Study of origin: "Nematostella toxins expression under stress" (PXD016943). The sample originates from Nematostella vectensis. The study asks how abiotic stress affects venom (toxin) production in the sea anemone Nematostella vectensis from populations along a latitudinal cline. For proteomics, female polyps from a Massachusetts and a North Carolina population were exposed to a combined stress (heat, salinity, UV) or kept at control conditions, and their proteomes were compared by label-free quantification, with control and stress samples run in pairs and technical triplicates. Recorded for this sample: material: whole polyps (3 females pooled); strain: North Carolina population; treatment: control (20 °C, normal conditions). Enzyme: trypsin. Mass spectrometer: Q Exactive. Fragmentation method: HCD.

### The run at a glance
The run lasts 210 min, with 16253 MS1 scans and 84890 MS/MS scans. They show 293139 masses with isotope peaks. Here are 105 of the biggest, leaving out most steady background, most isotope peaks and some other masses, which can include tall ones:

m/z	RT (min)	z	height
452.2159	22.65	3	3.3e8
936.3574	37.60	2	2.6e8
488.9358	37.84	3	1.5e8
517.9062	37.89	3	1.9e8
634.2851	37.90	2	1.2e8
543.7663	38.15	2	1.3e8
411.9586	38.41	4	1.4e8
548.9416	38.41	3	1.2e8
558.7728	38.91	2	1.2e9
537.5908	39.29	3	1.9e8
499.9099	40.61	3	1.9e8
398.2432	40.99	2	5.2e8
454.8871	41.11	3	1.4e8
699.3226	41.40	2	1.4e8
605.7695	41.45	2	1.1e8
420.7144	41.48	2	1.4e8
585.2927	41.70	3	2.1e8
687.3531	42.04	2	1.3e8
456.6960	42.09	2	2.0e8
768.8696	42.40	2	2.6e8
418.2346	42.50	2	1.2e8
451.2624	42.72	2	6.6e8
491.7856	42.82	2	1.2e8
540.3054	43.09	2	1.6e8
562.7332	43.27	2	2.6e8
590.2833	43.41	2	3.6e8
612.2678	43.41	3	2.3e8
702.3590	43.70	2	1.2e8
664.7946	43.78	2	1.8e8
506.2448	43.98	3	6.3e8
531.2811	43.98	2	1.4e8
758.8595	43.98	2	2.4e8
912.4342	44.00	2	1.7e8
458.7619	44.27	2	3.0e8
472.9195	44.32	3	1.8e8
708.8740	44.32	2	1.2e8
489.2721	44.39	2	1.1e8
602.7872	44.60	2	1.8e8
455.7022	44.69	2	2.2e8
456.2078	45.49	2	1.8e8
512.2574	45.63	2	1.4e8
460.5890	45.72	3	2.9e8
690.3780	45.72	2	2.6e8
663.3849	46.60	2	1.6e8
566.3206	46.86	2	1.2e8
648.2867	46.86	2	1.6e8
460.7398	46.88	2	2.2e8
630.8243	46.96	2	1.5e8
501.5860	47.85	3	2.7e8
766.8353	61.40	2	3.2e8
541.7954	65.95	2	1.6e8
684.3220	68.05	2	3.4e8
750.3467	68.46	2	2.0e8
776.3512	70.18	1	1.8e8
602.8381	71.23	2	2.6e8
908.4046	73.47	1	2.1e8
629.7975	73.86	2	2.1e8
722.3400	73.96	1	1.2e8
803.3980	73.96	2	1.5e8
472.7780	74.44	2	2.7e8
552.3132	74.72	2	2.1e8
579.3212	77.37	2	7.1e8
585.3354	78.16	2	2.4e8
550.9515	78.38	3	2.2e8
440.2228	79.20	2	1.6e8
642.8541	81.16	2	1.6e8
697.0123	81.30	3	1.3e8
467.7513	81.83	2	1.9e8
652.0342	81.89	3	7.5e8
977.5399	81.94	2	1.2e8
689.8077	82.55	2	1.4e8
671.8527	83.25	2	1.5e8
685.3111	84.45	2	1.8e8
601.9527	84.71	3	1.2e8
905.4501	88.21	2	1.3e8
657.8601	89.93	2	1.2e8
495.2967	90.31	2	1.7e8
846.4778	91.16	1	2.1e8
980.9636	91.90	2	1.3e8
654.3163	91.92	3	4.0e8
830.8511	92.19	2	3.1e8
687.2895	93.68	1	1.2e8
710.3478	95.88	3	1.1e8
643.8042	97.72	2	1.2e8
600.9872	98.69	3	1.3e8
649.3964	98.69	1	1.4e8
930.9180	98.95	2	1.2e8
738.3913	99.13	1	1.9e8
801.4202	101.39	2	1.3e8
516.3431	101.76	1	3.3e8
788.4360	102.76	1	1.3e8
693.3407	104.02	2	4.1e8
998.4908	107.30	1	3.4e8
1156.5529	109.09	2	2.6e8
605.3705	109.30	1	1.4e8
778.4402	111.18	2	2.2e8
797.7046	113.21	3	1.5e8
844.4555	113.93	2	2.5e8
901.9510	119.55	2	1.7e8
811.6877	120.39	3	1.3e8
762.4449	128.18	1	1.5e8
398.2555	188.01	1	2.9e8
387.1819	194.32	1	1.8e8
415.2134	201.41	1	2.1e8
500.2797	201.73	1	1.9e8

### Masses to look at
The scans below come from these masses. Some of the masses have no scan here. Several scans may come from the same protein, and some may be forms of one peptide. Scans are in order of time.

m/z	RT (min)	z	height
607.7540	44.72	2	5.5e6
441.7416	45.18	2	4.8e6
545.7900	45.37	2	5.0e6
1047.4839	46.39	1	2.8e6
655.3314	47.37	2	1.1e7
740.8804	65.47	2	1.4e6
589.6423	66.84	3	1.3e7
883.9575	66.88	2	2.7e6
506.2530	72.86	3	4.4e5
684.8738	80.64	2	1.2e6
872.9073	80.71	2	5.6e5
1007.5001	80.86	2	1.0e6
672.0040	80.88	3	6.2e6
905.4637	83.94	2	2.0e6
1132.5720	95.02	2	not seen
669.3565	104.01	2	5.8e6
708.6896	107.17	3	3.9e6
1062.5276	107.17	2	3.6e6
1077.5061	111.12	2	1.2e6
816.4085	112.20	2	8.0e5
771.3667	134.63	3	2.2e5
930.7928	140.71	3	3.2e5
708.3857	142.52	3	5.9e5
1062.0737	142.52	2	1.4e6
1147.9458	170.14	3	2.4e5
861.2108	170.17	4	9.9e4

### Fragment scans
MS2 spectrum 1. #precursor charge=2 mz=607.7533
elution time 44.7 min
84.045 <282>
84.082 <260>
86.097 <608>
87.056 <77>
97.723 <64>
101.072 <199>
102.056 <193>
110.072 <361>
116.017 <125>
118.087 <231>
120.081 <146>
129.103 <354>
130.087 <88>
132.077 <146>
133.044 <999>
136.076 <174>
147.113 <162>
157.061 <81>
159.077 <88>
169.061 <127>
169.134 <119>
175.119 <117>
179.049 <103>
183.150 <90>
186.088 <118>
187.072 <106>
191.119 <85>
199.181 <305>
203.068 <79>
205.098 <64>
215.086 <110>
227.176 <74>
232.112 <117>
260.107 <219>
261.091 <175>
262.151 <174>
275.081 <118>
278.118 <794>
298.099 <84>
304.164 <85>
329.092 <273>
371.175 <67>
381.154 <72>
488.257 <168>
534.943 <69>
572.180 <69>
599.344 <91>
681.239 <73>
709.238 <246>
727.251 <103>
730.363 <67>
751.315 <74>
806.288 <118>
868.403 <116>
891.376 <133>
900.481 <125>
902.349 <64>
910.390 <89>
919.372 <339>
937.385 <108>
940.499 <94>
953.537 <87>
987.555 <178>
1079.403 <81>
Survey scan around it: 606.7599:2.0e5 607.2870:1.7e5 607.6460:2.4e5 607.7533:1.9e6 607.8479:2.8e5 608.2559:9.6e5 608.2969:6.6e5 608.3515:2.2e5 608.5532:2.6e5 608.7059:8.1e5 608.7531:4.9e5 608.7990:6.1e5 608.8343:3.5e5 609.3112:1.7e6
Top candidate: EGC[Carbamidomethyl]NEHPIC[Carbamidomethyl]V
Estimated probability: 0.99
Matched peaks: [(118.087, "y1"), (278.118, "y2"), (488.257, "y4"), (868.403, "y7"), (187.072, "b2"), (727.251, "b6"), (937.385, "b8"), (260.107, "y2-H2O"), (169.061, "b2-H2O"), (329.092, "b3-H2O"), (572.180, "b5-H2O"), (709.238, "b6-H2O"), (806.288, "b7-H2O"), (919.372, "b8-H2O"), (1079.403, "b9-H2O"), (102.056, "a1"), (159.077, "a2"), (371.175, "int(PIC[Carbamidomethyl])"), (381.154, "int(NEH)"), (84.045, "immonium E-H2O"), (86.097, "immonium L/I"), (87.056, "immonium N"), (110.072, "immonium H"), (133.044, "immonium C(cam)")]

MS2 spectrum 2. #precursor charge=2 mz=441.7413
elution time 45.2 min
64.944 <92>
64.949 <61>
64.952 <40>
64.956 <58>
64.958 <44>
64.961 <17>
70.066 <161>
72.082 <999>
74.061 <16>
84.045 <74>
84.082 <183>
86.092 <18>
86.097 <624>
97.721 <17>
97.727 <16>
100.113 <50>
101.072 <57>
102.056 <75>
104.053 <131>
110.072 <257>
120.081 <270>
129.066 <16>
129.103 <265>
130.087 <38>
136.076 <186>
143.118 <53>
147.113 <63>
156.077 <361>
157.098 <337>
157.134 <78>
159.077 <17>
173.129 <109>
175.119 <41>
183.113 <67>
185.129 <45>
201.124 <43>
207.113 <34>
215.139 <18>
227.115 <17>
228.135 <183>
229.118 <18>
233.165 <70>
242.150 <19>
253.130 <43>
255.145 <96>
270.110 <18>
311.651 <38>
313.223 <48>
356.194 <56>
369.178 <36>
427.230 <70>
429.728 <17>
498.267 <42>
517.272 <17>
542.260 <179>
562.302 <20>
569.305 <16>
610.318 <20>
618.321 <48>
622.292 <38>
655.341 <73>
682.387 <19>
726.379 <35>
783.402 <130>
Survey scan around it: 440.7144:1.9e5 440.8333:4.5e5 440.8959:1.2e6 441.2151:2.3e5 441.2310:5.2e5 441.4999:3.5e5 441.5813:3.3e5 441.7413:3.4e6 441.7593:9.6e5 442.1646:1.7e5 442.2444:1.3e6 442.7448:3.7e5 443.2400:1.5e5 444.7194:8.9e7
Top candidate: VGALDATVH
Estimated probability: 0.99
Matched peaks: [(156.077, "y1"), (255.145, "y2"), (356.194, "y3"), (427.230, "y4"), (542.260, "y5"), (655.341, "y6"), (726.379, "y7"), (783.402, "y8"), (157.098, "b2"), (228.135, "b3"), (610.318, "b7-H2O"), (129.103, "a2"), (101.072, "int(GA-CO)"), (129.066, "int(GA)"), (157.134, "int(AL-CO)"), (173.129, "int(TV-CO)"), (183.113, "int(TV-H2O)"), (185.129, "int(AL)"), (201.124, "int(TV)"), (229.118, "int(LD)"), (242.150, "int(GAL)"), (72.082, "immonium V"), (74.061, "immonium T"), (86.097, "immonium L/I"), (110.072, "immonium H")]

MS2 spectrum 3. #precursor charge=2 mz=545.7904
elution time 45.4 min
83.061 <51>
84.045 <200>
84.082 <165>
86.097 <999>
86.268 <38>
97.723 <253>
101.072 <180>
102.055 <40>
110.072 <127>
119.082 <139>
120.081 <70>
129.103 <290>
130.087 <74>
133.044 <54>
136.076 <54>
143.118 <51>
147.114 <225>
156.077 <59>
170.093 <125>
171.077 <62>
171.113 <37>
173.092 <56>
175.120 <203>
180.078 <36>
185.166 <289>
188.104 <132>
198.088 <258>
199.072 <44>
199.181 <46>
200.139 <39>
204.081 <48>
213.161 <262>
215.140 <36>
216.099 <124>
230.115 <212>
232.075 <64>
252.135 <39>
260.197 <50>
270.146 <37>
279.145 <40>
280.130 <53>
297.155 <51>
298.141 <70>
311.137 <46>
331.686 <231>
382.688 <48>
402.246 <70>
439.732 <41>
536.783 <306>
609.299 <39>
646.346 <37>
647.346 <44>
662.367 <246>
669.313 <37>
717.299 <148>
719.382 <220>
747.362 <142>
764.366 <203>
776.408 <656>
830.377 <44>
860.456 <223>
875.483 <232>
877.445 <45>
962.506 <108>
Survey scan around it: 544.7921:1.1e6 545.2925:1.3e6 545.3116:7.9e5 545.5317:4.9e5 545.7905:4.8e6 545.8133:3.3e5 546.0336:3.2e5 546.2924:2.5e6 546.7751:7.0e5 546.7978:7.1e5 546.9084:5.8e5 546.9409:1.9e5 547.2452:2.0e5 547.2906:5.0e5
Top candidate: QSVGGPYNIR
Estimated probability: 0.99
Matched peaks: [(175.120, "y1"), (402.246, "y3"), (662.367, "y5"), (331.686, "y5++"), (719.382, "y6"), (776.408, "y7"), (875.483, "y8"), (962.506, "y9"), (216.099, "b2"), (198.088, "b2-H2O"), (199.072, "b2-NH3"), (297.155, "b3-H2O"), (298.141, "b3-NH3"), (101.072, "a1"), (188.104, "a2"), (536.783, "precursor-H2O++"), (84.045, "immonium Q-NH3"), (86.097, "immonium L/I"), (136.076, "immonium Y")]

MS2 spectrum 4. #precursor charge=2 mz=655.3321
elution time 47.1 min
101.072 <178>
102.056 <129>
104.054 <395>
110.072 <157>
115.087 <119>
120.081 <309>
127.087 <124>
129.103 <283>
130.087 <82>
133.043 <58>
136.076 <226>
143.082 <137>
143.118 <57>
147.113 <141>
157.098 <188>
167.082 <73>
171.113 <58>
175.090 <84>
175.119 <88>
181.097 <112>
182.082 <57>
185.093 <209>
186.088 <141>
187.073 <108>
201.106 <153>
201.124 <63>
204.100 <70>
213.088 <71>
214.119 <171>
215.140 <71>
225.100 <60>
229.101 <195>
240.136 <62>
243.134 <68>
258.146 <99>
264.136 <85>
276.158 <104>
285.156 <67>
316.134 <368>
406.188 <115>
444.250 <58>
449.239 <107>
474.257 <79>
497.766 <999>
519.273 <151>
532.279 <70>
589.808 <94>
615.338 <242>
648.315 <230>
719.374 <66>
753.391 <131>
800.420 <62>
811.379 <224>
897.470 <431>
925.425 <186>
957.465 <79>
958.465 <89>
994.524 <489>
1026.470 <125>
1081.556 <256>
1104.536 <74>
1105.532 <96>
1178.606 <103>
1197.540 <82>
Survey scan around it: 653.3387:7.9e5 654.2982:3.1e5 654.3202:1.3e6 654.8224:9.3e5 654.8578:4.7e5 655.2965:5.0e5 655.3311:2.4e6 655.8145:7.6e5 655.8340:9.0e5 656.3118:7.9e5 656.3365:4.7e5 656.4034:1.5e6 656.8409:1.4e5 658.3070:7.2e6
Top candidate: MPSPPGQPLEEK
Estimated probability: 0.99
Matched peaks: [(147.113, "y1"), (276.158, "y2"), (615.338, "y5"), (800.420, "y7"), (897.470, "y8"), (449.239, "y8++"), (994.524, "y9"), (497.766, "y9++"), (1081.556, "y10"), (1178.606, "y11"), (589.808, "y11++"), (229.101, "b2"), (316.134, "b3"), (129.103, "y1-H2O"), (130.087, "y1-NH3"), (258.146, "y2-H2O"), (532.279, "y10-H2O++"), (201.106, "a2"), (157.098, "int(PS-CO)"), (167.082, "int(PS-H2O)"), (185.093, "int(PS)"), (186.088, "int(GQ)"), (215.140, "int(LE-CO)"), (243.134, "int(LE)"), (101.072, "immonium Q"), (102.056, "immonium E"), (104.054, "immonium M")]

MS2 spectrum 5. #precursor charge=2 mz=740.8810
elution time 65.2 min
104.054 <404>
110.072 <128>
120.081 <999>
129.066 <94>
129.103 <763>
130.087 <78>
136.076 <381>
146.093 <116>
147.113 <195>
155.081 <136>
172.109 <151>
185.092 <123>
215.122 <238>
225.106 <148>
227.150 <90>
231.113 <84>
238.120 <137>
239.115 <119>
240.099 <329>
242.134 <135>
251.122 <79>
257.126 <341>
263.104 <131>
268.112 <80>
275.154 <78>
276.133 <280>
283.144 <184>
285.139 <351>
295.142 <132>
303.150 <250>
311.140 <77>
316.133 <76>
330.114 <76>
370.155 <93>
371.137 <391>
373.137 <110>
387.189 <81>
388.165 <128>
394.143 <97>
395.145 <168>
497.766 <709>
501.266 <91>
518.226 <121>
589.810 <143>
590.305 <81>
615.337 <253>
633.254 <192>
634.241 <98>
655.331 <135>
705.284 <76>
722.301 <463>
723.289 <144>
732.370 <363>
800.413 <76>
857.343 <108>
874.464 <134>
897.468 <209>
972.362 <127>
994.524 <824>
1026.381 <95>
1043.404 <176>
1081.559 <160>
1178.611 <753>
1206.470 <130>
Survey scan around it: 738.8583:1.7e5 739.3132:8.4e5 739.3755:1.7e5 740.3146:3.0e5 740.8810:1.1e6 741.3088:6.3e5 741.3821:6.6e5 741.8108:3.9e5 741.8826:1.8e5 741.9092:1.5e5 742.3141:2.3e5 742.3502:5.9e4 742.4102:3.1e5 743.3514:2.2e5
Compared with scan 4, this peptide measures about 171.10 Da heavier. Recurring here: scan 4's y5, y7, y8, y9, y9++, y10, y11 and y11++.
Top candidate: [Carbamyl]-KMPSPPGQPLEEK
Estimated probability: 0.85
Alternative assignments: K[Carbamyl]MPSPPGQPLEEK (prob. 0.05)
The site of the modification is ambiguous.
Matched peaks (top candidate): [(147.113, "y1"), (615.337, "y5"), (800.413, "y7"), (897.468, "y8"), (994.524, "y9"), (497.766, "y9++"), (1081.559, "y10"), (1178.611, "y11"), (589.810, "y11++"), (655.331, "y12++"), (172.109, "b1"), (303.150, "b2"), (129.103, "y1-H2O"), (130.087, "y1-NH3"), (387.189, "y3-H2O"), (285.139, "b2-H2O"), (275.154, "a2"), (732.370, "precursor-NH3++"), (283.144, "int(PGQ)"), (316.133, "int(MPS)"), (104.054, "immonium M")]

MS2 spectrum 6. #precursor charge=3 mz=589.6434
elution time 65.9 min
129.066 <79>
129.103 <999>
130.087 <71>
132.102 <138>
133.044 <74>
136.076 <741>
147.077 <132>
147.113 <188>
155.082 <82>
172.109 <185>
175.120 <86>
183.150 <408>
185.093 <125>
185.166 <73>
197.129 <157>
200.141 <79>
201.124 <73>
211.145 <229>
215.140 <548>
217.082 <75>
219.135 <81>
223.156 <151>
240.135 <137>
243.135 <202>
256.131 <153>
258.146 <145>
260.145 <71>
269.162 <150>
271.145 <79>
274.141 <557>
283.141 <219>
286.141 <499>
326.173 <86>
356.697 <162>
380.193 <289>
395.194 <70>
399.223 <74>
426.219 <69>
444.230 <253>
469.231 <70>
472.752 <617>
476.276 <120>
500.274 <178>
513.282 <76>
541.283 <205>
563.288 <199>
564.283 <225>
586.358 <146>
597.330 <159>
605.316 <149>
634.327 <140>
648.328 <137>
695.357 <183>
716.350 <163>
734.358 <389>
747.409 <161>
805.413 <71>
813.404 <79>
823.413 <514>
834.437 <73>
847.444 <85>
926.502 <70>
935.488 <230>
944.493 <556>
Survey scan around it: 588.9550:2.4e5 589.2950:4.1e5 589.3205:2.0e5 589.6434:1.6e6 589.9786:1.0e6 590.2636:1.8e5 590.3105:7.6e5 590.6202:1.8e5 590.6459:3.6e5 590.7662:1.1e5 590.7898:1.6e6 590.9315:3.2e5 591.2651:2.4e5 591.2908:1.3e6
Top candidate: KMPSPPGQPLEEKSEL
Estimated probability: 0.99
Matched peaks: [(132.102, "y1"), (476.276, "y4"), (605.316, "y5"), (734.358, "y6"), (847.444, "y7"), (944.493, "y8"), (472.752, "y8++"), (260.145, "b2"), (444.230, "b4"), (541.283, "b5"), (271.145, "b5++"), (695.357, "b7"), (823.413, "b8"), (243.135, "y2-H2O"), (716.350, "y6-H2O"), (426.219, "b4-H2O"), (805.413, "b8-H2O"), (283.141, "int(PGQ)"), (380.193, "int(PPGQ)"), (469.231, "int(PLEE)"), (500.274, "int(LEEK)"), (564.283, "int(PSPPGQ)"), (597.330, "int(PLEEK)")]

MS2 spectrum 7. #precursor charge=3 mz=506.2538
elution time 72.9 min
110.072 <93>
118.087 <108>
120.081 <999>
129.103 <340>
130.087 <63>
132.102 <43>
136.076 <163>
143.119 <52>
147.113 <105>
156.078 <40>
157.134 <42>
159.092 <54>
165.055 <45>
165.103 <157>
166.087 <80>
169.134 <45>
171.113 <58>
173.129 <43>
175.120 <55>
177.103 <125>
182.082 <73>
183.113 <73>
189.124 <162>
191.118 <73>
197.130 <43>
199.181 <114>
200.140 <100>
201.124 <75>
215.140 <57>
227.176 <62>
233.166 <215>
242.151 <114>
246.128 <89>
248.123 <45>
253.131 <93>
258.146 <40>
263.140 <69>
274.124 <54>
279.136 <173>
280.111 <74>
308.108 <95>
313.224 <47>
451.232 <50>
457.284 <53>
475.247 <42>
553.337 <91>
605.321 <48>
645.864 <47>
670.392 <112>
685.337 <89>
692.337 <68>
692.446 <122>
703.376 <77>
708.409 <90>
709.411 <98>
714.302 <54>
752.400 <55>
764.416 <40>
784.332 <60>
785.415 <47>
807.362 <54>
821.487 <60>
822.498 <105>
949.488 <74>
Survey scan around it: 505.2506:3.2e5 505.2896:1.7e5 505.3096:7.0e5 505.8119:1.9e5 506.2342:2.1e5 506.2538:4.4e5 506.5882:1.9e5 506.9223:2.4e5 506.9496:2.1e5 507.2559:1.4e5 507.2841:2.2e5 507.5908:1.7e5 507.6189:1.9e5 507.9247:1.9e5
Top candidate: FC[Carbamidomethyl]FIKEDSTIEK
Estimated probability: 0.90
Matched peaks: [(147.113, "y1"), (692.337, "y6"), (949.488, "y8"), (475.247, "y8++"), (605.321, "y10++"), (685.337, "y11++"), (308.108, "b2"), (129.103, "y1-H2O"), (130.087, "y1-NH3"), (258.146, "y2-H2O"), (280.111, "a2"), (120.081, "immonium F")]

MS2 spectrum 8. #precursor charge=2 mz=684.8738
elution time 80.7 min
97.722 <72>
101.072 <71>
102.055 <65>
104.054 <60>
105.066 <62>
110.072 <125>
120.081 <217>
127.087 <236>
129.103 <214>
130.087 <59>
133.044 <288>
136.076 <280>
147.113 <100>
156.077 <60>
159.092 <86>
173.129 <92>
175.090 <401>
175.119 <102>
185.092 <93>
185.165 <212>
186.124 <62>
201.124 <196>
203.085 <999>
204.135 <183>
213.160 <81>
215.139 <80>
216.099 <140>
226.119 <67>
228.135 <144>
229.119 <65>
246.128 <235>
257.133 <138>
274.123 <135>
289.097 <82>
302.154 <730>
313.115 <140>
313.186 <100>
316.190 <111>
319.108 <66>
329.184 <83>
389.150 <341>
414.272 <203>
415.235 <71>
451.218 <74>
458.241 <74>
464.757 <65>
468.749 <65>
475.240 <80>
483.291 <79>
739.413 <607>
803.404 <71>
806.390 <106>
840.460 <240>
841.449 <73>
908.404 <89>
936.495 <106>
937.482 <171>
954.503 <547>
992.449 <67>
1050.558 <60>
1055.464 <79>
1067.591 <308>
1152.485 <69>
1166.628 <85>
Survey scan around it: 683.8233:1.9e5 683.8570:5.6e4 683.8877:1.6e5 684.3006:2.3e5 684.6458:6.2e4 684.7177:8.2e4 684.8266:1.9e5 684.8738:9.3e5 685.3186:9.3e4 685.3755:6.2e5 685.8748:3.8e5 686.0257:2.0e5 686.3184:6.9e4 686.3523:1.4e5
Top candidate: AMVINTPNNPLGK
Estimated probability: 0.99
Matched peaks: [(147.113, "y1"), (204.135, "y2"), (414.272, "y4"), (739.413, "y7"), (840.460, "y8"), (954.503, "y9"), (1067.591, "y10"), (203.085, "b2"), (302.154, "b3"), (415.235, "b4"), (129.103, "y1-H2O"), (130.087, "y1-NH3"), (186.124, "y2-H2O"), (936.495, "y9-H2O"), (937.482, "y9-NH3"), (468.749, "y9-H2O++"), (1050.558, "y10-NH3"), (175.090, "a2"), (185.165, "int(VI-CO)"), (213.160, "int(VI)"), (216.099, "int(NT)"), (228.135, "int(IN)"), (329.184, "int(INT)"), (458.241, "int(MVIN)"), (104.054, "immonium M")]

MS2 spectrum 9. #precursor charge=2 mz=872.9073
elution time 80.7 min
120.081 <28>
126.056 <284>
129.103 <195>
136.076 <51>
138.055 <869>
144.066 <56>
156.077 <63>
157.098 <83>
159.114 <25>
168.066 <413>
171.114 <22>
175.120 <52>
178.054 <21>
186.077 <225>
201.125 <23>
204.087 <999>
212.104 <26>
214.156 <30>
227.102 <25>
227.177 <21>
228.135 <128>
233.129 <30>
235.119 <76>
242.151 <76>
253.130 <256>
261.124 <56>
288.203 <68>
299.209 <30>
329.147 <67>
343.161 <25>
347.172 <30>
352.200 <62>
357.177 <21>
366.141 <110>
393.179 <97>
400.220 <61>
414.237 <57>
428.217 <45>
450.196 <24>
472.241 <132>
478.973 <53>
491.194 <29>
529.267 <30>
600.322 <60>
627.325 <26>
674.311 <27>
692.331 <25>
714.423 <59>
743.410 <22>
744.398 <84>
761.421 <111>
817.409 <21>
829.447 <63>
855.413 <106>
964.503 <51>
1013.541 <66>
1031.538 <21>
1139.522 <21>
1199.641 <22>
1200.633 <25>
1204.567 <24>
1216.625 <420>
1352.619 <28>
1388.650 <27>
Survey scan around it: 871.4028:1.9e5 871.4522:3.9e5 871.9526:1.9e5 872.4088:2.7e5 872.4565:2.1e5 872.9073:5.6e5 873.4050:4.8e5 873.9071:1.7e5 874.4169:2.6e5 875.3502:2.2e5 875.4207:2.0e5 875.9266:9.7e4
Top candidate: VGAVDMDVHQSVGGPYN
Estimated probability: 0.55
Matched peaks: [(393.179, "y3"), (450.196, "y4"), (157.098, "b2"), (228.135, "b3"), (1139.522, "b11"), (1352.619, "b14"), (129.103, "a2"), (136.076, "immonium Y")]

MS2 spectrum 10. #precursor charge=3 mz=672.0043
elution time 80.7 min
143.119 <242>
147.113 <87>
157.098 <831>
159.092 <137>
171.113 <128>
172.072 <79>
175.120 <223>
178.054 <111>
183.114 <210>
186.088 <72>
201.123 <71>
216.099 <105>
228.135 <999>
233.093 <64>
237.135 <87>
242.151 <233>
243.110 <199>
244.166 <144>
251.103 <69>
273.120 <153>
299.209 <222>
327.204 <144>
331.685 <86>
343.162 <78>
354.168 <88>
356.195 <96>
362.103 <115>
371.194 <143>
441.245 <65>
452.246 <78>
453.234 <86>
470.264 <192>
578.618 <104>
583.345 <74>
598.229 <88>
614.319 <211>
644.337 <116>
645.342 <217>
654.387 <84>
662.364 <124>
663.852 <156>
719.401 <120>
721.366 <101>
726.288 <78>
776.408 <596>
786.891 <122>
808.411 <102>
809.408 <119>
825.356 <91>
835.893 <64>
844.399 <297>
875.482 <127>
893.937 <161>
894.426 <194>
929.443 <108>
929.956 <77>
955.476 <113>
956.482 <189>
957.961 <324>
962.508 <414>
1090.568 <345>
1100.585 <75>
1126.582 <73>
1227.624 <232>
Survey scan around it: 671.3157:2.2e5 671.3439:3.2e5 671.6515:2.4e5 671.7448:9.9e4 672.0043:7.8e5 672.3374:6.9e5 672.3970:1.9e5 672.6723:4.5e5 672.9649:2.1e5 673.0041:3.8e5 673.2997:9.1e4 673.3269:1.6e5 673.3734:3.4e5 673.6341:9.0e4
Relative to scan 3, the neutral mass is about 923.42 Da heavier. The peaks in common include that scan's y1, y5, y5++, y7, y8 and y9.
Top candidate: VGAVDMDVHQSVGGPYNIR
Estimated probability: 0.99
Matched peaks: [(175.120, "y1"), (662.364, "y5"), (331.685, "y5++"), (776.408, "y7"), (875.482, "y8"), (962.508, "y9"), (1090.568, "y10"), (1227.624, "y11"), (614.319, "y11++"), (663.852, "y12++"), (721.366, "y13++"), (786.891, "y14++"), (844.399, "y15++"), (893.937, "y16++"), (957.961, "y18++"), (157.098, "b2"), (228.135, "b3"), (327.204, "b4"), (645.342, "y5-NH3"), (835.893, "y15-NH3++"), (299.209, "a4"), (143.119, "int(AV-CO)"), (171.113, "int(AV)"), (216.099, "int(QS)"), (237.135, "int(VH)"), (343.162, "int(GAVD)"), (362.103, "int(DMD)")]

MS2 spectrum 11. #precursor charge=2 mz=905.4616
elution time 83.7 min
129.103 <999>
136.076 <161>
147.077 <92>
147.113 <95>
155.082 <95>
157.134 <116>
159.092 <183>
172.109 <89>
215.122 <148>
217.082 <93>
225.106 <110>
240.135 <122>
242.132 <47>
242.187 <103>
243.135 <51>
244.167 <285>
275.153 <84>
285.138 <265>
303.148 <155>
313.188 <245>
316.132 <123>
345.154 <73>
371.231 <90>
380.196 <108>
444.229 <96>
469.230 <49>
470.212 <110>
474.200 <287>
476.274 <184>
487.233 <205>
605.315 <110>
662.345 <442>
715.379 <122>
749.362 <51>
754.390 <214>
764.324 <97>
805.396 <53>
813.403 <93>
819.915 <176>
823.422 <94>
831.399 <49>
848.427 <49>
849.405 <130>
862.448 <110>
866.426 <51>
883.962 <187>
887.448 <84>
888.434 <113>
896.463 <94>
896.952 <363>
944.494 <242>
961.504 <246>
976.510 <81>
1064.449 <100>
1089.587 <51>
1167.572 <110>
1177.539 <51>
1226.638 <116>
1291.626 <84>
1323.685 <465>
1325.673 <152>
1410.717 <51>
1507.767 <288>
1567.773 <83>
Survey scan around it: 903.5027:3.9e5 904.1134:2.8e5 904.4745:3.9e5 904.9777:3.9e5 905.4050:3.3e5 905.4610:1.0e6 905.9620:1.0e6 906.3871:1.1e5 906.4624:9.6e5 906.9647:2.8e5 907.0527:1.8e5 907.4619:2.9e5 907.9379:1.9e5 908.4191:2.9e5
Compared with scan 6, this peptide measures about 43.00 Da heavier. The peaks in common include that scan's y4, y5 and y8. Moved by the same mass: that scan's b2 to 303.148, b4 to 487.233, b8 to 866.426.
Top candidate: [Carbamyl]-KMPSPPGQPLEEKSEL
Estimated probability: 0.85
Matched peaks: [(476.274, "y4"), (605.315, "y5"), (944.494, "y8"), (1226.638, "y11"), (1323.685, "y12"), (662.345, "y12++"), (1410.717, "y13"), (1507.767, "y14"), (754.390, "y14++"), (819.915, "y15++"), (172.109, "b1"), (303.148, "b2"), (487.233, "b4"), (866.426, "b8"), (243.135, "y2-H2O"), (285.138, "b2-H2O"), (469.230, "b4-H2O"), (470.212, "b4-NH3"), (849.405, "b8-NH3"), (831.399, "b15-NH3++"), (275.153, "a2"), (896.463, "precursor-H2O++"), (896.952, "precursor-NH3++"), (155.082, "int(PG)"), (217.082, "int(SE)"), (316.132, "int(MPS)"), (380.196, "int(PPGQ)")]

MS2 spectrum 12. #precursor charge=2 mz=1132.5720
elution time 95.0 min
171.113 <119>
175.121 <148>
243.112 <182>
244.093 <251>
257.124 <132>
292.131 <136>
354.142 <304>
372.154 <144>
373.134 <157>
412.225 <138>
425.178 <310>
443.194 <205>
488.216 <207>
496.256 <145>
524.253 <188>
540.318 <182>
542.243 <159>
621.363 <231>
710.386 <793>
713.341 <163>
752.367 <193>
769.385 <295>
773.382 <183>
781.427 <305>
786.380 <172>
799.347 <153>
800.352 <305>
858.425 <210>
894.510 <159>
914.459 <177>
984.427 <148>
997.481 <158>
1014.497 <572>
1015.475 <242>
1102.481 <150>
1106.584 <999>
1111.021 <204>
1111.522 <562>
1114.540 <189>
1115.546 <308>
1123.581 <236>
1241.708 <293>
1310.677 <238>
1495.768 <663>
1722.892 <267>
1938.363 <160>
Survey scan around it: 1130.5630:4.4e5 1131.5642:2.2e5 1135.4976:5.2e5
Top candidate: ENQAVNLGQGFPDIAPESHIK
Estimated probability: 0.99
Matched peaks: [(710.386, "y6"), (781.427, "y7"), (894.510, "y8"), (1106.584, "y10"), (1310.677, "y12"), (1495.768, "y14"), (1722.892, "y16"), (244.093, "b2"), (372.154, "b3"), (443.194, "b4"), (769.385, "b7"), (354.142, "b3-H2O"), (425.178, "b4-H2O"), (524.253, "b5-H2O"), (752.367, "b7-NH3"), (1123.581, "precursor-H2O++"), (171.113, "int(AV)"), (243.112, "int(NQ)")]

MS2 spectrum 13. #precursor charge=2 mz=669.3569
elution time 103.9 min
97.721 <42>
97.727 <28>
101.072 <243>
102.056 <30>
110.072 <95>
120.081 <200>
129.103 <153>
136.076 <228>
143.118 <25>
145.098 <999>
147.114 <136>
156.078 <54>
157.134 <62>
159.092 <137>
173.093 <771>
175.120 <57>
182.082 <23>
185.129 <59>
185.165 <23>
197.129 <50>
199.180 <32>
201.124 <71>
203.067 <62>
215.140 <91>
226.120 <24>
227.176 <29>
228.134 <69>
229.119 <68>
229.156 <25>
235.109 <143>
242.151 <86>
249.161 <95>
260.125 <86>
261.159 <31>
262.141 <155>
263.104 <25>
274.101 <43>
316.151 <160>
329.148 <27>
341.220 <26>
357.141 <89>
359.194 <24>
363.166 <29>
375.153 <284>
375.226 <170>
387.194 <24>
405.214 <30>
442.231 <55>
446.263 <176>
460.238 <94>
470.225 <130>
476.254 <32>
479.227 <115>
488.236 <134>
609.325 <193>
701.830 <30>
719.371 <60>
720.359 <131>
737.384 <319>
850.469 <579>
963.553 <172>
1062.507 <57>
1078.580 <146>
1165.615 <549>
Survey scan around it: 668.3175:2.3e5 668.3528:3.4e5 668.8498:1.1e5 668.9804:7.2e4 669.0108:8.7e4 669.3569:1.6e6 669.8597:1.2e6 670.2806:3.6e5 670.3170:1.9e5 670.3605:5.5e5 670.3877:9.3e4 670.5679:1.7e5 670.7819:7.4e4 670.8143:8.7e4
Top candidate: TASDIIQYALDK
Estimated probability: 0.99
Matched peaks: [(147.114, "y1"), (262.141, "y2"), (375.226, "y3"), (446.263, "y4"), (609.325, "y5"), (737.384, "y6"), (850.469, "y7"), (963.553, "y8"), (1078.580, "y9"), (1165.615, "y10"), (173.093, "b2"), (260.125, "b3"), (375.153, "b4"), (488.236, "b5"), (129.103, "y1-H2O"), (719.371, "y6-H2O"), (720.359, "y6-NH3"), (357.141, "b4-H2O"), (470.225, "b5-H2O"), (145.098, "a2"), (157.134, "int(AL-CO)"), (185.129, "int(AL)"), (199.180, "int(II-CO)"), (201.124, "int(DI-CO)"), (203.067, "int(SD)"), (227.176, "int(II)"), (229.119, "int(DI)"), (235.109, "int(YA)"), (242.151, "int(IQ)"), (316.151, "int(SDI)"), (363.166, "int(QYA)"), (405.214, "int(IQY)"), (476.254, "int(IQYA)"), (101.072, "immonium Q"), (136.076, "immonium Y")]

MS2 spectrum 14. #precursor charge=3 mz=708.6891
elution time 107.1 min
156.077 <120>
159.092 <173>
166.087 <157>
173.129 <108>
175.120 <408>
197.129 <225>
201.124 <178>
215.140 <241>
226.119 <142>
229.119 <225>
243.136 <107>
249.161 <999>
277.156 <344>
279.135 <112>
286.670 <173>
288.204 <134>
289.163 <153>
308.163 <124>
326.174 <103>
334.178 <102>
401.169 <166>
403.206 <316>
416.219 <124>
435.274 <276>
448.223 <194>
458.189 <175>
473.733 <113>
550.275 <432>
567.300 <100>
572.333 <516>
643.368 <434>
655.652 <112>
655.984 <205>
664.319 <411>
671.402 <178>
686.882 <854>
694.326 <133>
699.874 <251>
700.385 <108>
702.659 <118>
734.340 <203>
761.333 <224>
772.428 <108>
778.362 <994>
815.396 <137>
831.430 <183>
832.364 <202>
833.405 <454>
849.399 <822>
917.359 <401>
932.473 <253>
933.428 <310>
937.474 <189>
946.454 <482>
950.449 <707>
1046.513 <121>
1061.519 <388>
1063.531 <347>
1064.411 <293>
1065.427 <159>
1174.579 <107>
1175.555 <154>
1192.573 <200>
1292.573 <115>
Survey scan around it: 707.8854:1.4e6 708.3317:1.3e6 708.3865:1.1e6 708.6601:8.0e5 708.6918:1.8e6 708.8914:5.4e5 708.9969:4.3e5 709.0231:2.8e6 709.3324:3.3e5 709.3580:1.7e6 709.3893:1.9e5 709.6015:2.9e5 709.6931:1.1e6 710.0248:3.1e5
Top candidate: LYGPSTDVVELTANNFNNR
Estimated probability: 0.99
Matched peaks: [(175.120, "y1"), (289.163, "y2"), (403.206, "y3"), (550.275, "y4"), (664.319, "y5"), (778.362, "y6"), (849.399, "y7"), (950.449, "y8"), (1063.531, "y9"), (1192.573, "y10"), (277.156, "b2"), (334.178, "b3"), (734.340, "b7"), (833.405, "b8"), (932.473, "b9"), (1061.519, "b10"), (761.333, "y6-NH3"), (933.428, "y8-NH3"), (1046.513, "y9-NH3"), (1175.555, "y10-NH3"), (815.396, "b8-H2O"), (249.161, "a2"), (197.129, "int(LT-H2O)"), (201.124, "int(VE-CO)"), (215.140, "int(LT)"), (229.119, "int(VE)"), (243.136, "int(EL)"), (401.169, "int(PSTD)")]

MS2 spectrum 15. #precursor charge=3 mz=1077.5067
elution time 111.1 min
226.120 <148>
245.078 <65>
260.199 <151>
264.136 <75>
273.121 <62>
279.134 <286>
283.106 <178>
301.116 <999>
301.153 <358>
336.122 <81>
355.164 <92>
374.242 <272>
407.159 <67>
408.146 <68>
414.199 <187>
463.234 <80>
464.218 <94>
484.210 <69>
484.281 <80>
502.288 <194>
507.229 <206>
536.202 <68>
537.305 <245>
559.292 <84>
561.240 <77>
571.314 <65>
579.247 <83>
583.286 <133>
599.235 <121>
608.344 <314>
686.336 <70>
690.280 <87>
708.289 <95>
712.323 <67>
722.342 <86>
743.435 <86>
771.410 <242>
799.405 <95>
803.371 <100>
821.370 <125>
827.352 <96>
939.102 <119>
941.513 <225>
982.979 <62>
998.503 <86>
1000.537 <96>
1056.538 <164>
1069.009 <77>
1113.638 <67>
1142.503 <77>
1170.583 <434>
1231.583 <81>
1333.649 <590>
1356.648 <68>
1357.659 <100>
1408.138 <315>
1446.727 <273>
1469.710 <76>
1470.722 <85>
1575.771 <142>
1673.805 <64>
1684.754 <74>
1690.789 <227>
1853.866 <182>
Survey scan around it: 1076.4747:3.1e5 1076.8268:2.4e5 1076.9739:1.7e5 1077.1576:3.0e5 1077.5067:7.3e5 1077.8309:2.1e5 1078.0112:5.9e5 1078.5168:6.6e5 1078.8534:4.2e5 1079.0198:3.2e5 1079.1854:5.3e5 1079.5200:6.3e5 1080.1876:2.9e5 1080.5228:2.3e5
Top candidate: DGQLPQEEDIDLSDVDLDDEDEPKKEEL picked at isotope +2
Estimated probability: 0.60
Matched peaks: [(743.435, "y6"), (1231.583, "y10"), (1673.805, "y14"), (1408.138, "y24++"), (301.116, "b3"), (414.199, "b4"), (283.106, "b3-H2O"), (273.121, "a3"), (355.164, "int(PQE)"), (484.210, "int(PQEE)"), (599.235, "int(PQEED)"), (712.323, "int(PQEEDI)")]

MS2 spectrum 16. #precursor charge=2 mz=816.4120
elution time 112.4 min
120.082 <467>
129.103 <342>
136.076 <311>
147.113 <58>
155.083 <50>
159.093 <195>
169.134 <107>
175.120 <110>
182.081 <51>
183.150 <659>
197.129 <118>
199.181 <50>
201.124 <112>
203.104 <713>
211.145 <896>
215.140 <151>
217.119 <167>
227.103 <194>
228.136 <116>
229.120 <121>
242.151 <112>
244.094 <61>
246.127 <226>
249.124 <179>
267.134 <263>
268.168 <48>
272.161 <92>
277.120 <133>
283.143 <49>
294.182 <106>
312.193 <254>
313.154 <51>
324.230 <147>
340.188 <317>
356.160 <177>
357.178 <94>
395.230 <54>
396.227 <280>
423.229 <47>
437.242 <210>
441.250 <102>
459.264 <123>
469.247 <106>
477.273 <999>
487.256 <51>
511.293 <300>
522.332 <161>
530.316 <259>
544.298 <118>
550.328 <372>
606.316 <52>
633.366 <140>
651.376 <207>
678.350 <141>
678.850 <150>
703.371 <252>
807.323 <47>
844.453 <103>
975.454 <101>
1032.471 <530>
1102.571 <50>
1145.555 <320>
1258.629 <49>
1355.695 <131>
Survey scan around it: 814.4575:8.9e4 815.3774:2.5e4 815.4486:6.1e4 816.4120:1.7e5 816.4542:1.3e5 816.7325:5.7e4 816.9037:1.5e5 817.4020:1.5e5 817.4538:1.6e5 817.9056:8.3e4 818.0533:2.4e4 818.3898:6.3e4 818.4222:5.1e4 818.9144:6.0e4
Top candidate: EFPLIGSQDSYFTK
Estimated probability: 0.90
Matched peaks: [(147.113, "y1"), (395.230, "y3"), (975.454, "y8"), (1032.471, "y9"), (1145.555, "y10"), (1258.629, "y11"), (1355.695, "y12"), (678.350, "y12++"), (277.120, "b2"), (487.256, "b4"), (129.103, "y1-H2O"), (356.160, "b3-H2O"), (469.247, "b4-H2O"), (249.124, "a2"), (459.264, "a4"), (324.230, "int(PLI)"), (120.082, "immonium F"), (136.076, "immonium Y"), (678.850, "y12++ iso1")]

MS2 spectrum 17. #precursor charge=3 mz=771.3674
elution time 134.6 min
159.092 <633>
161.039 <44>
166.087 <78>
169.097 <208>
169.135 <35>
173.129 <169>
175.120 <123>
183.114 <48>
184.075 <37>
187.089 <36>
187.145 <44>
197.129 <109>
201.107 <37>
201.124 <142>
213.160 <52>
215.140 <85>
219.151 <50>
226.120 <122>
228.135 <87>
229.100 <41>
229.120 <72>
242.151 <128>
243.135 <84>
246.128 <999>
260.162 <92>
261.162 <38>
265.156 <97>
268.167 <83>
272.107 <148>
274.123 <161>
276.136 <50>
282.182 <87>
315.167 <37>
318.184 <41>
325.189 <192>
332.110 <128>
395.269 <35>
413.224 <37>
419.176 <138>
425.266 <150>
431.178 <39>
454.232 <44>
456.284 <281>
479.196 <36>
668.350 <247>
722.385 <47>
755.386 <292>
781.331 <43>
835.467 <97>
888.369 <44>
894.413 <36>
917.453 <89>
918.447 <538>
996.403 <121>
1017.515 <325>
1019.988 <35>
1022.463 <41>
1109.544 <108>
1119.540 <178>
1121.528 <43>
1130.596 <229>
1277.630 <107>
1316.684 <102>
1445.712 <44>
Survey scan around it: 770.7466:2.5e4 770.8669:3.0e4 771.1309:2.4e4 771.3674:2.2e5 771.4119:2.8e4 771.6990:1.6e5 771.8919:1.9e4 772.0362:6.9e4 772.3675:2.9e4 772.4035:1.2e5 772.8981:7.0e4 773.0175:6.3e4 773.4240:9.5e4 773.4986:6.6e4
Top candidate: C[Carbamidomethyl]ISDEVYEWLVYSGADHIR
Estimated probability: 0.99
Matched peaks: [(175.120, "y1"), (425.266, "y3"), (668.350, "y6"), (755.386, "y7"), (918.447, "y8"), (1017.515, "y9"), (1130.596, "y10"), (1316.684, "y11"), (1445.712, "y12"), (1019.988, "y17++"), (274.123, "b2"), (996.403, "b8"), (246.128, "a2"), (173.129, "int(IS-CO)"), (183.114, "int(IS-H2O)"), (201.124, "int(IS)"), (213.160, "int(LV)"), (229.120, "int(EV)"), (332.110, "int(SDE)"), (431.178, "int(SDEV)"), (479.196, "int(YEW)"), (159.092, "immonium W")]

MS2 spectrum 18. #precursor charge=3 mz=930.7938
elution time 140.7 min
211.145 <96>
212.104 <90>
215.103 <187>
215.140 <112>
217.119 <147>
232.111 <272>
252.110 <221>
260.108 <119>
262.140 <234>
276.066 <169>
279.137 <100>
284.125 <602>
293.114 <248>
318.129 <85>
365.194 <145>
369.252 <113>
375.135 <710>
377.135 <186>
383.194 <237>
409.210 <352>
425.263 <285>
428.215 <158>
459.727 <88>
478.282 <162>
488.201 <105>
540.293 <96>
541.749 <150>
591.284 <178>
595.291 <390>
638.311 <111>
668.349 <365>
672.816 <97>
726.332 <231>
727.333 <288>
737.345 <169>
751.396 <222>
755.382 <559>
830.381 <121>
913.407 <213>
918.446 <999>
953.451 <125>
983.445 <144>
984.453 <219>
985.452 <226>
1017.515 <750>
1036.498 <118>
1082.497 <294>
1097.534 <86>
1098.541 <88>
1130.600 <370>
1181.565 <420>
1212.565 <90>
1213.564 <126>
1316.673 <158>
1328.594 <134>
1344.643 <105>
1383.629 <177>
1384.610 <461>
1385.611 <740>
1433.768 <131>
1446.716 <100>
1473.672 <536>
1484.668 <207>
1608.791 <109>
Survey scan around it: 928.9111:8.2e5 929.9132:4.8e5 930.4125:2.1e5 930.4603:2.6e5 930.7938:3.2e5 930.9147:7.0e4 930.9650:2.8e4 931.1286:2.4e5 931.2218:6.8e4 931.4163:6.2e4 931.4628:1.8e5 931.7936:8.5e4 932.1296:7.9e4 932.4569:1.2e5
Top candidate: HNILC[Carbamidomethyl]ISDEVYEWLVYSGADHIR picked at isotope +1
Estimated probability: 0.99
Matched peaks: [(425.263, "y3"), (540.293, "y4"), (668.349, "y6"), (755.382, "y7"), (918.446, "y8"), (459.727, "y8++"), (1017.515, "y9"), (1130.600, "y10"), (1316.673, "y11"), (1608.791, "y13"), (252.110, "b2"), (365.194, "b3"), (478.282, "b4"), (638.311, "b5"), (751.396, "b6"), (953.451, "b8"), (1082.497, "b9"), (541.749, "b9++"), (1181.565, "b10"), (591.284, "b10++"), (1344.643, "b11"), (672.816, "b11++"), (1473.672, "b12"), (737.345, "b12++"), (830.381, "b13++"), (293.114, "int(YE)")]

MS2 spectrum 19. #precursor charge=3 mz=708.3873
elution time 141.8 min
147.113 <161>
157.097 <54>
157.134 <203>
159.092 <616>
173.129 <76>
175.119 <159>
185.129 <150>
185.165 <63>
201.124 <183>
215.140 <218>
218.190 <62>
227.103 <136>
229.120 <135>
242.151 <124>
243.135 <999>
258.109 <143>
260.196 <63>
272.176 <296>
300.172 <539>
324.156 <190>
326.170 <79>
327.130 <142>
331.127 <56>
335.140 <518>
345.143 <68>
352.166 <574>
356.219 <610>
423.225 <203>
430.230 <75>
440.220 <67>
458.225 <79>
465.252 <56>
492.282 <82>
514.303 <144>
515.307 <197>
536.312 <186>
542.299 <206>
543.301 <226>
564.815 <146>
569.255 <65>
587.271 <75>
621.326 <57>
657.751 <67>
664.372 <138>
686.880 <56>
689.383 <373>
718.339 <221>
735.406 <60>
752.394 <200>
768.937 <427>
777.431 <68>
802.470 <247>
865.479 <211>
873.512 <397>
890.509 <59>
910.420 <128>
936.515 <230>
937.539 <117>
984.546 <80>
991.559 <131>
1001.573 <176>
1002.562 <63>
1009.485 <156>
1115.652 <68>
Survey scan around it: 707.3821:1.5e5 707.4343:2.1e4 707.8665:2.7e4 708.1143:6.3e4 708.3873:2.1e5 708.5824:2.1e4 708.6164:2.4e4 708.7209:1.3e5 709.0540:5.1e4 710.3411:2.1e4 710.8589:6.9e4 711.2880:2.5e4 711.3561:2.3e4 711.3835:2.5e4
Top candidate: AADSIEPPEVIQAISNEVLK
Estimated probability: 0.99
Matched peaks: [(147.113, "y1"), (260.196, "y2"), (689.383, "y6"), (802.470, "y7"), (873.512, "y8"), (1001.573, "y9"), (768.937, "y14++"), (258.109, "b3"), (345.143, "b4"), (458.225, "b5"), (587.271, "b6"), (910.420, "b9"), (1009.485, "b10"), (984.546, "y9-NH3"), (492.282, "y9-H2O++"), (327.130, "b4-H2O"), (440.220, "b5-H2O"), (569.255, "b6-H2O"), (430.230, "a5"), (324.156, "int(EPP)"), (326.170, "int(PEV)"), (331.127, "int(SNE)"), (423.225, "int(PPEV)"), (536.312, "int(PPEVI)"), (664.372, "int(PPEVIQ)")]

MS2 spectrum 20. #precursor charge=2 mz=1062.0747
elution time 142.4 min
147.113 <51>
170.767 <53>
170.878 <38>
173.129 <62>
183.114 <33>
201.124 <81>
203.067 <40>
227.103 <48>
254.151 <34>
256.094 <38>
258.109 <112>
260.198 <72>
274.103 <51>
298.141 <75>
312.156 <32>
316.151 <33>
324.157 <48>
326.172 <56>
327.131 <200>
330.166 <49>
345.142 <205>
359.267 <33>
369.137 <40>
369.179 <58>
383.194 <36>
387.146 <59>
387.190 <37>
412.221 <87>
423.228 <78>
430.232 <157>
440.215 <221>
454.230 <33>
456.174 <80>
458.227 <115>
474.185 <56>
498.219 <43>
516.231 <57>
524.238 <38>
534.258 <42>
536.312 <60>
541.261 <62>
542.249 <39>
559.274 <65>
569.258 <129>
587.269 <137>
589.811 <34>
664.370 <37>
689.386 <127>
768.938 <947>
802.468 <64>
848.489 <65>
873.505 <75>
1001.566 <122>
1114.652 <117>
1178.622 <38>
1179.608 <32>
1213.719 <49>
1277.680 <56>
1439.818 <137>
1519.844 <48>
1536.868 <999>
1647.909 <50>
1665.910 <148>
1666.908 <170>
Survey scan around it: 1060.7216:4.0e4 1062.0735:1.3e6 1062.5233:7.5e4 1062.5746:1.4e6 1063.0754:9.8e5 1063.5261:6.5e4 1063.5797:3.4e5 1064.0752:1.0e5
The same neutral mass as scan 19, in a different charge state. Recurring here: that scan's b6, y1, y2, y6, y7, y8, y9 and y14++.
Top candidate: AADSIEPPEVIQAISNEVLK
Estimated probability: 0.99
Matched peaks: [(147.113, "y1"), (260.198, "y2"), (359.267, "y3"), (689.386, "y6"), (802.468, "y7"), (873.505, "y8"), (1001.566, "y9"), (1114.652, "y10"), (1213.719, "y11"), (1439.818, "y13"), (1536.868, "y14"), (768.938, "y14++"), (1665.910, "y15"), (258.109, "b3"), (345.142, "b4"), (458.227, "b5"), (587.269, "b6"), (1519.844, "y14-NH3"), (1647.909, "y15-H2O"), (327.131, "b4-H2O"), (440.215, "b5-H2O"), (569.258, "b6-H2O"), (430.232, "a5"), (559.274, "a6"), (173.129, "int(SI-CO)"), (183.114, "int(SI-H2O)"), (201.124, "int(SI)"), (203.067, "int(DS)"), (227.103, "int(EP)"), (256.094, "int(ADS-H2O)"), (274.103, "int(ADS)"), (298.141, "int(DSI-H2O)"), (312.156, "int(SIE-H2O)"), (316.151, "int(DSI)"), (324.157, "int(EPP)"), (326.172, "int(PEV)"), (330.166, "int(SIE)"), (387.190, "int(ADSI)"), (423.228, "int(PPEV)"), (536.312, "int(PPEVI)"), (664.370, "int(PPEVIQ)"), (1666.908, "y15 iso1")]

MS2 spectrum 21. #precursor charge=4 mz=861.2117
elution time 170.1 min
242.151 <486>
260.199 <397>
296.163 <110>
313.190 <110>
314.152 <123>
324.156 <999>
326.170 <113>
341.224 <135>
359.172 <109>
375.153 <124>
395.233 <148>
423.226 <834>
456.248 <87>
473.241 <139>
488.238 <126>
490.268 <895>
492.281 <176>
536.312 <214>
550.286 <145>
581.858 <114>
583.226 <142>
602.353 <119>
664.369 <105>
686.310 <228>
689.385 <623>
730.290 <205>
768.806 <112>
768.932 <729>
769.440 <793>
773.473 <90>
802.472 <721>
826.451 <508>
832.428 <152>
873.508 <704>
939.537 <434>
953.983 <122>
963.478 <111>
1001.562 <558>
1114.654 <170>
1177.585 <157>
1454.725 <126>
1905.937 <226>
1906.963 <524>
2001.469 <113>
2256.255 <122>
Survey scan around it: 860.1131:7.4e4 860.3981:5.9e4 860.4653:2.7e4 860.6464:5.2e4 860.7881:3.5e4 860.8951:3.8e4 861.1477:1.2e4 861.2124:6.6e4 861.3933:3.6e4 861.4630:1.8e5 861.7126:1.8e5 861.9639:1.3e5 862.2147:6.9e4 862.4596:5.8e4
Compared with scan 19, this peptide measures about 1318.68 Da heavier. Shared peaks include that scan's y2, y6, y7, y8, y9 and y14++. Shifted by that mass: scan 19's b6 to 1905.937 (b18 here).
Top candidate: TASDIIQYALDKAADSIEPPEVIQAISNEVLK
Estimated probability: 0.90
Matched peaks: [(260.199, "y2"), (602.353, "y5"), (689.385, "y6"), (802.472, "y7"), (873.508, "y8"), (1001.562, "y9"), (1114.654, "y10"), (768.932, "y14++"), (375.153, "b4"), (488.238, "b5"), (963.478, "b9"), (832.428, "b16++"), (1905.937, "b18"), (492.281, "y9-H2O++"), (313.190, "int(IQA)"), (324.156, "int(EPP)"), (326.170, "int(PEV)"), (423.226, "int(PPEV)"), (456.248, "int(NEVL)"), (536.312, "int(PPEVI)"), (664.369, "int(PPEVIQ)"), (769.440, "y14++ iso1")]

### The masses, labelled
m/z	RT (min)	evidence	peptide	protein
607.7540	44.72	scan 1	EGC[Carbamidomethyl]NEHPIC[Carbamidomethyl]V	protein disulfide-isomerase (A7SGL1)
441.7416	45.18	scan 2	VGALDATVH	protein disulfide-isomerase (A7SGL1)
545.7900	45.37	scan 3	QSVGGPYNIR	protein disulfide-isomerase (A7SGL1)
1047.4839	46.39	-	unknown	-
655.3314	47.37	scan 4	MPSPPGQPLEEK	Uncharacterized protein (A7S5T2)
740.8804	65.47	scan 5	[Carbamyl]-KMPSPPGQPLEEK (site uncertain)	Uncharacterized protein (A7S5T2)
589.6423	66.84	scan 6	KMPSPPGQPLEEKSEL	Uncharacterized protein (A7S5T2)
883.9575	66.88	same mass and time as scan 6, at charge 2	KMPSPPGQPLEEKSEL	Uncharacterized protein (A7S5T2)
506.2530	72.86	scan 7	FC[Carbamidomethyl]FIKEDSTIEK	Aminotransferase class I/classII large domain-containing protein (A7SQB8)
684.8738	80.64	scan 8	AMVINTPNNPLGK	Aminotransferase class I/classII large domain-containing protein (A7SQB8)
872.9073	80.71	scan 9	VGAVDMDVHQSVGGPYN (uncertain)	protein disulfide-isomerase (A7SGL1), if the peptide is right
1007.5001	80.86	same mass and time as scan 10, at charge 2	VGAVDMDVHQSVGGPYNIR	protein disulfide-isomerase (A7SGL1)
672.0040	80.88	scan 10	VGAVDMDVHQSVGGPYNIR	protein disulfide-isomerase (A7SGL1)
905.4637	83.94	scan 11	[Carbamyl]-KMPSPPGQPLEEKSEL	Uncharacterized protein (A7S5T2)
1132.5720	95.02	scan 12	ENQAVNLGQGFPDIAPESHIK	Aminotransferase class I/classII large domain-containing protein (A7SQB8)
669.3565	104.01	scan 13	TASDIIQYALDK	protein disulfide-isomerase (A7SGL1)
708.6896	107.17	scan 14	LYGPSTDVVELTANNFNNR	protein disulfide-isomerase (A7SGL1)
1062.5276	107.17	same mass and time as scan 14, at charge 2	LYGPSTDVVELTANNFNNR	protein disulfide-isomerase (A7SGL1)
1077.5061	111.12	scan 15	DGQLPQEEDIDLSDVDLDDEDEPKKEEL picked at isotope +2 (uncertain)	protein disulfide-isomerase (A7SGL1), if the peptide is right
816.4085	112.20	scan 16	EFPLIGSQDSYFTK	Aminotransferase class I/classII large domain-containing protein (A7SQB8)
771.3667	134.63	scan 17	C[Carbamidomethyl]ISDEVYEWLVYSGADHIR	Aminotransferase class I/classII large domain-containing protein (A7SQB8)
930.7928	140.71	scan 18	HNILC[Carbamidomethyl]ISDEVYEWLVYSGADHIR picked at isotope +1	Aminotransferase class I/classII large domain-containing protein (A7SQB8)
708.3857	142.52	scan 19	AADSIEPPEVIQAISNEVLK	protein disulfide-isomerase (A7SGL1)
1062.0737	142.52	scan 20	AADSIEPPEVIQAISNEVLK	protein disulfide-isomerase (A7SGL1)
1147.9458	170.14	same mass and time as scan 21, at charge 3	TASDIIQYALDKAADSIEPPEVIQAISNEVLK	protein disulfide-isomerase (A7SGL1)
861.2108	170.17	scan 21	TASDIIQYALDKAADSIEPPEVIQAISNEVLK	protein disulfide-isomerase (A7SGL1)

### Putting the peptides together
- Scans 1, 2, 3, 10, 13, 14, 19, 20 and 21: 8 peptides of protein disulfide-isomerase (NEMVEDRAFT_v1g117546, A7SGL1). These scans cover residues 7-25, 65-83, 201-209 and 245-286 of its 431 residues. Scans 9 and 15 may belong here too.
- Scans 4, 5, 6 and 11: 3 peptides of Uncharacterized protein (NEMVEDRAFT_v1g243058, A7S5T2). These scans cover residues 314-329 of its 329 residues.
- Scans 7, 8, 12, 16, 17 and 18: 6 peptides of Aminotransferase class I/classII large domain-containing protein (NEMVEDRAFT_v1g173158, A7SQB8). These scans cover residues 32-52, 183-195, 212-234, 302-315 and 407-418 of its 432 residues.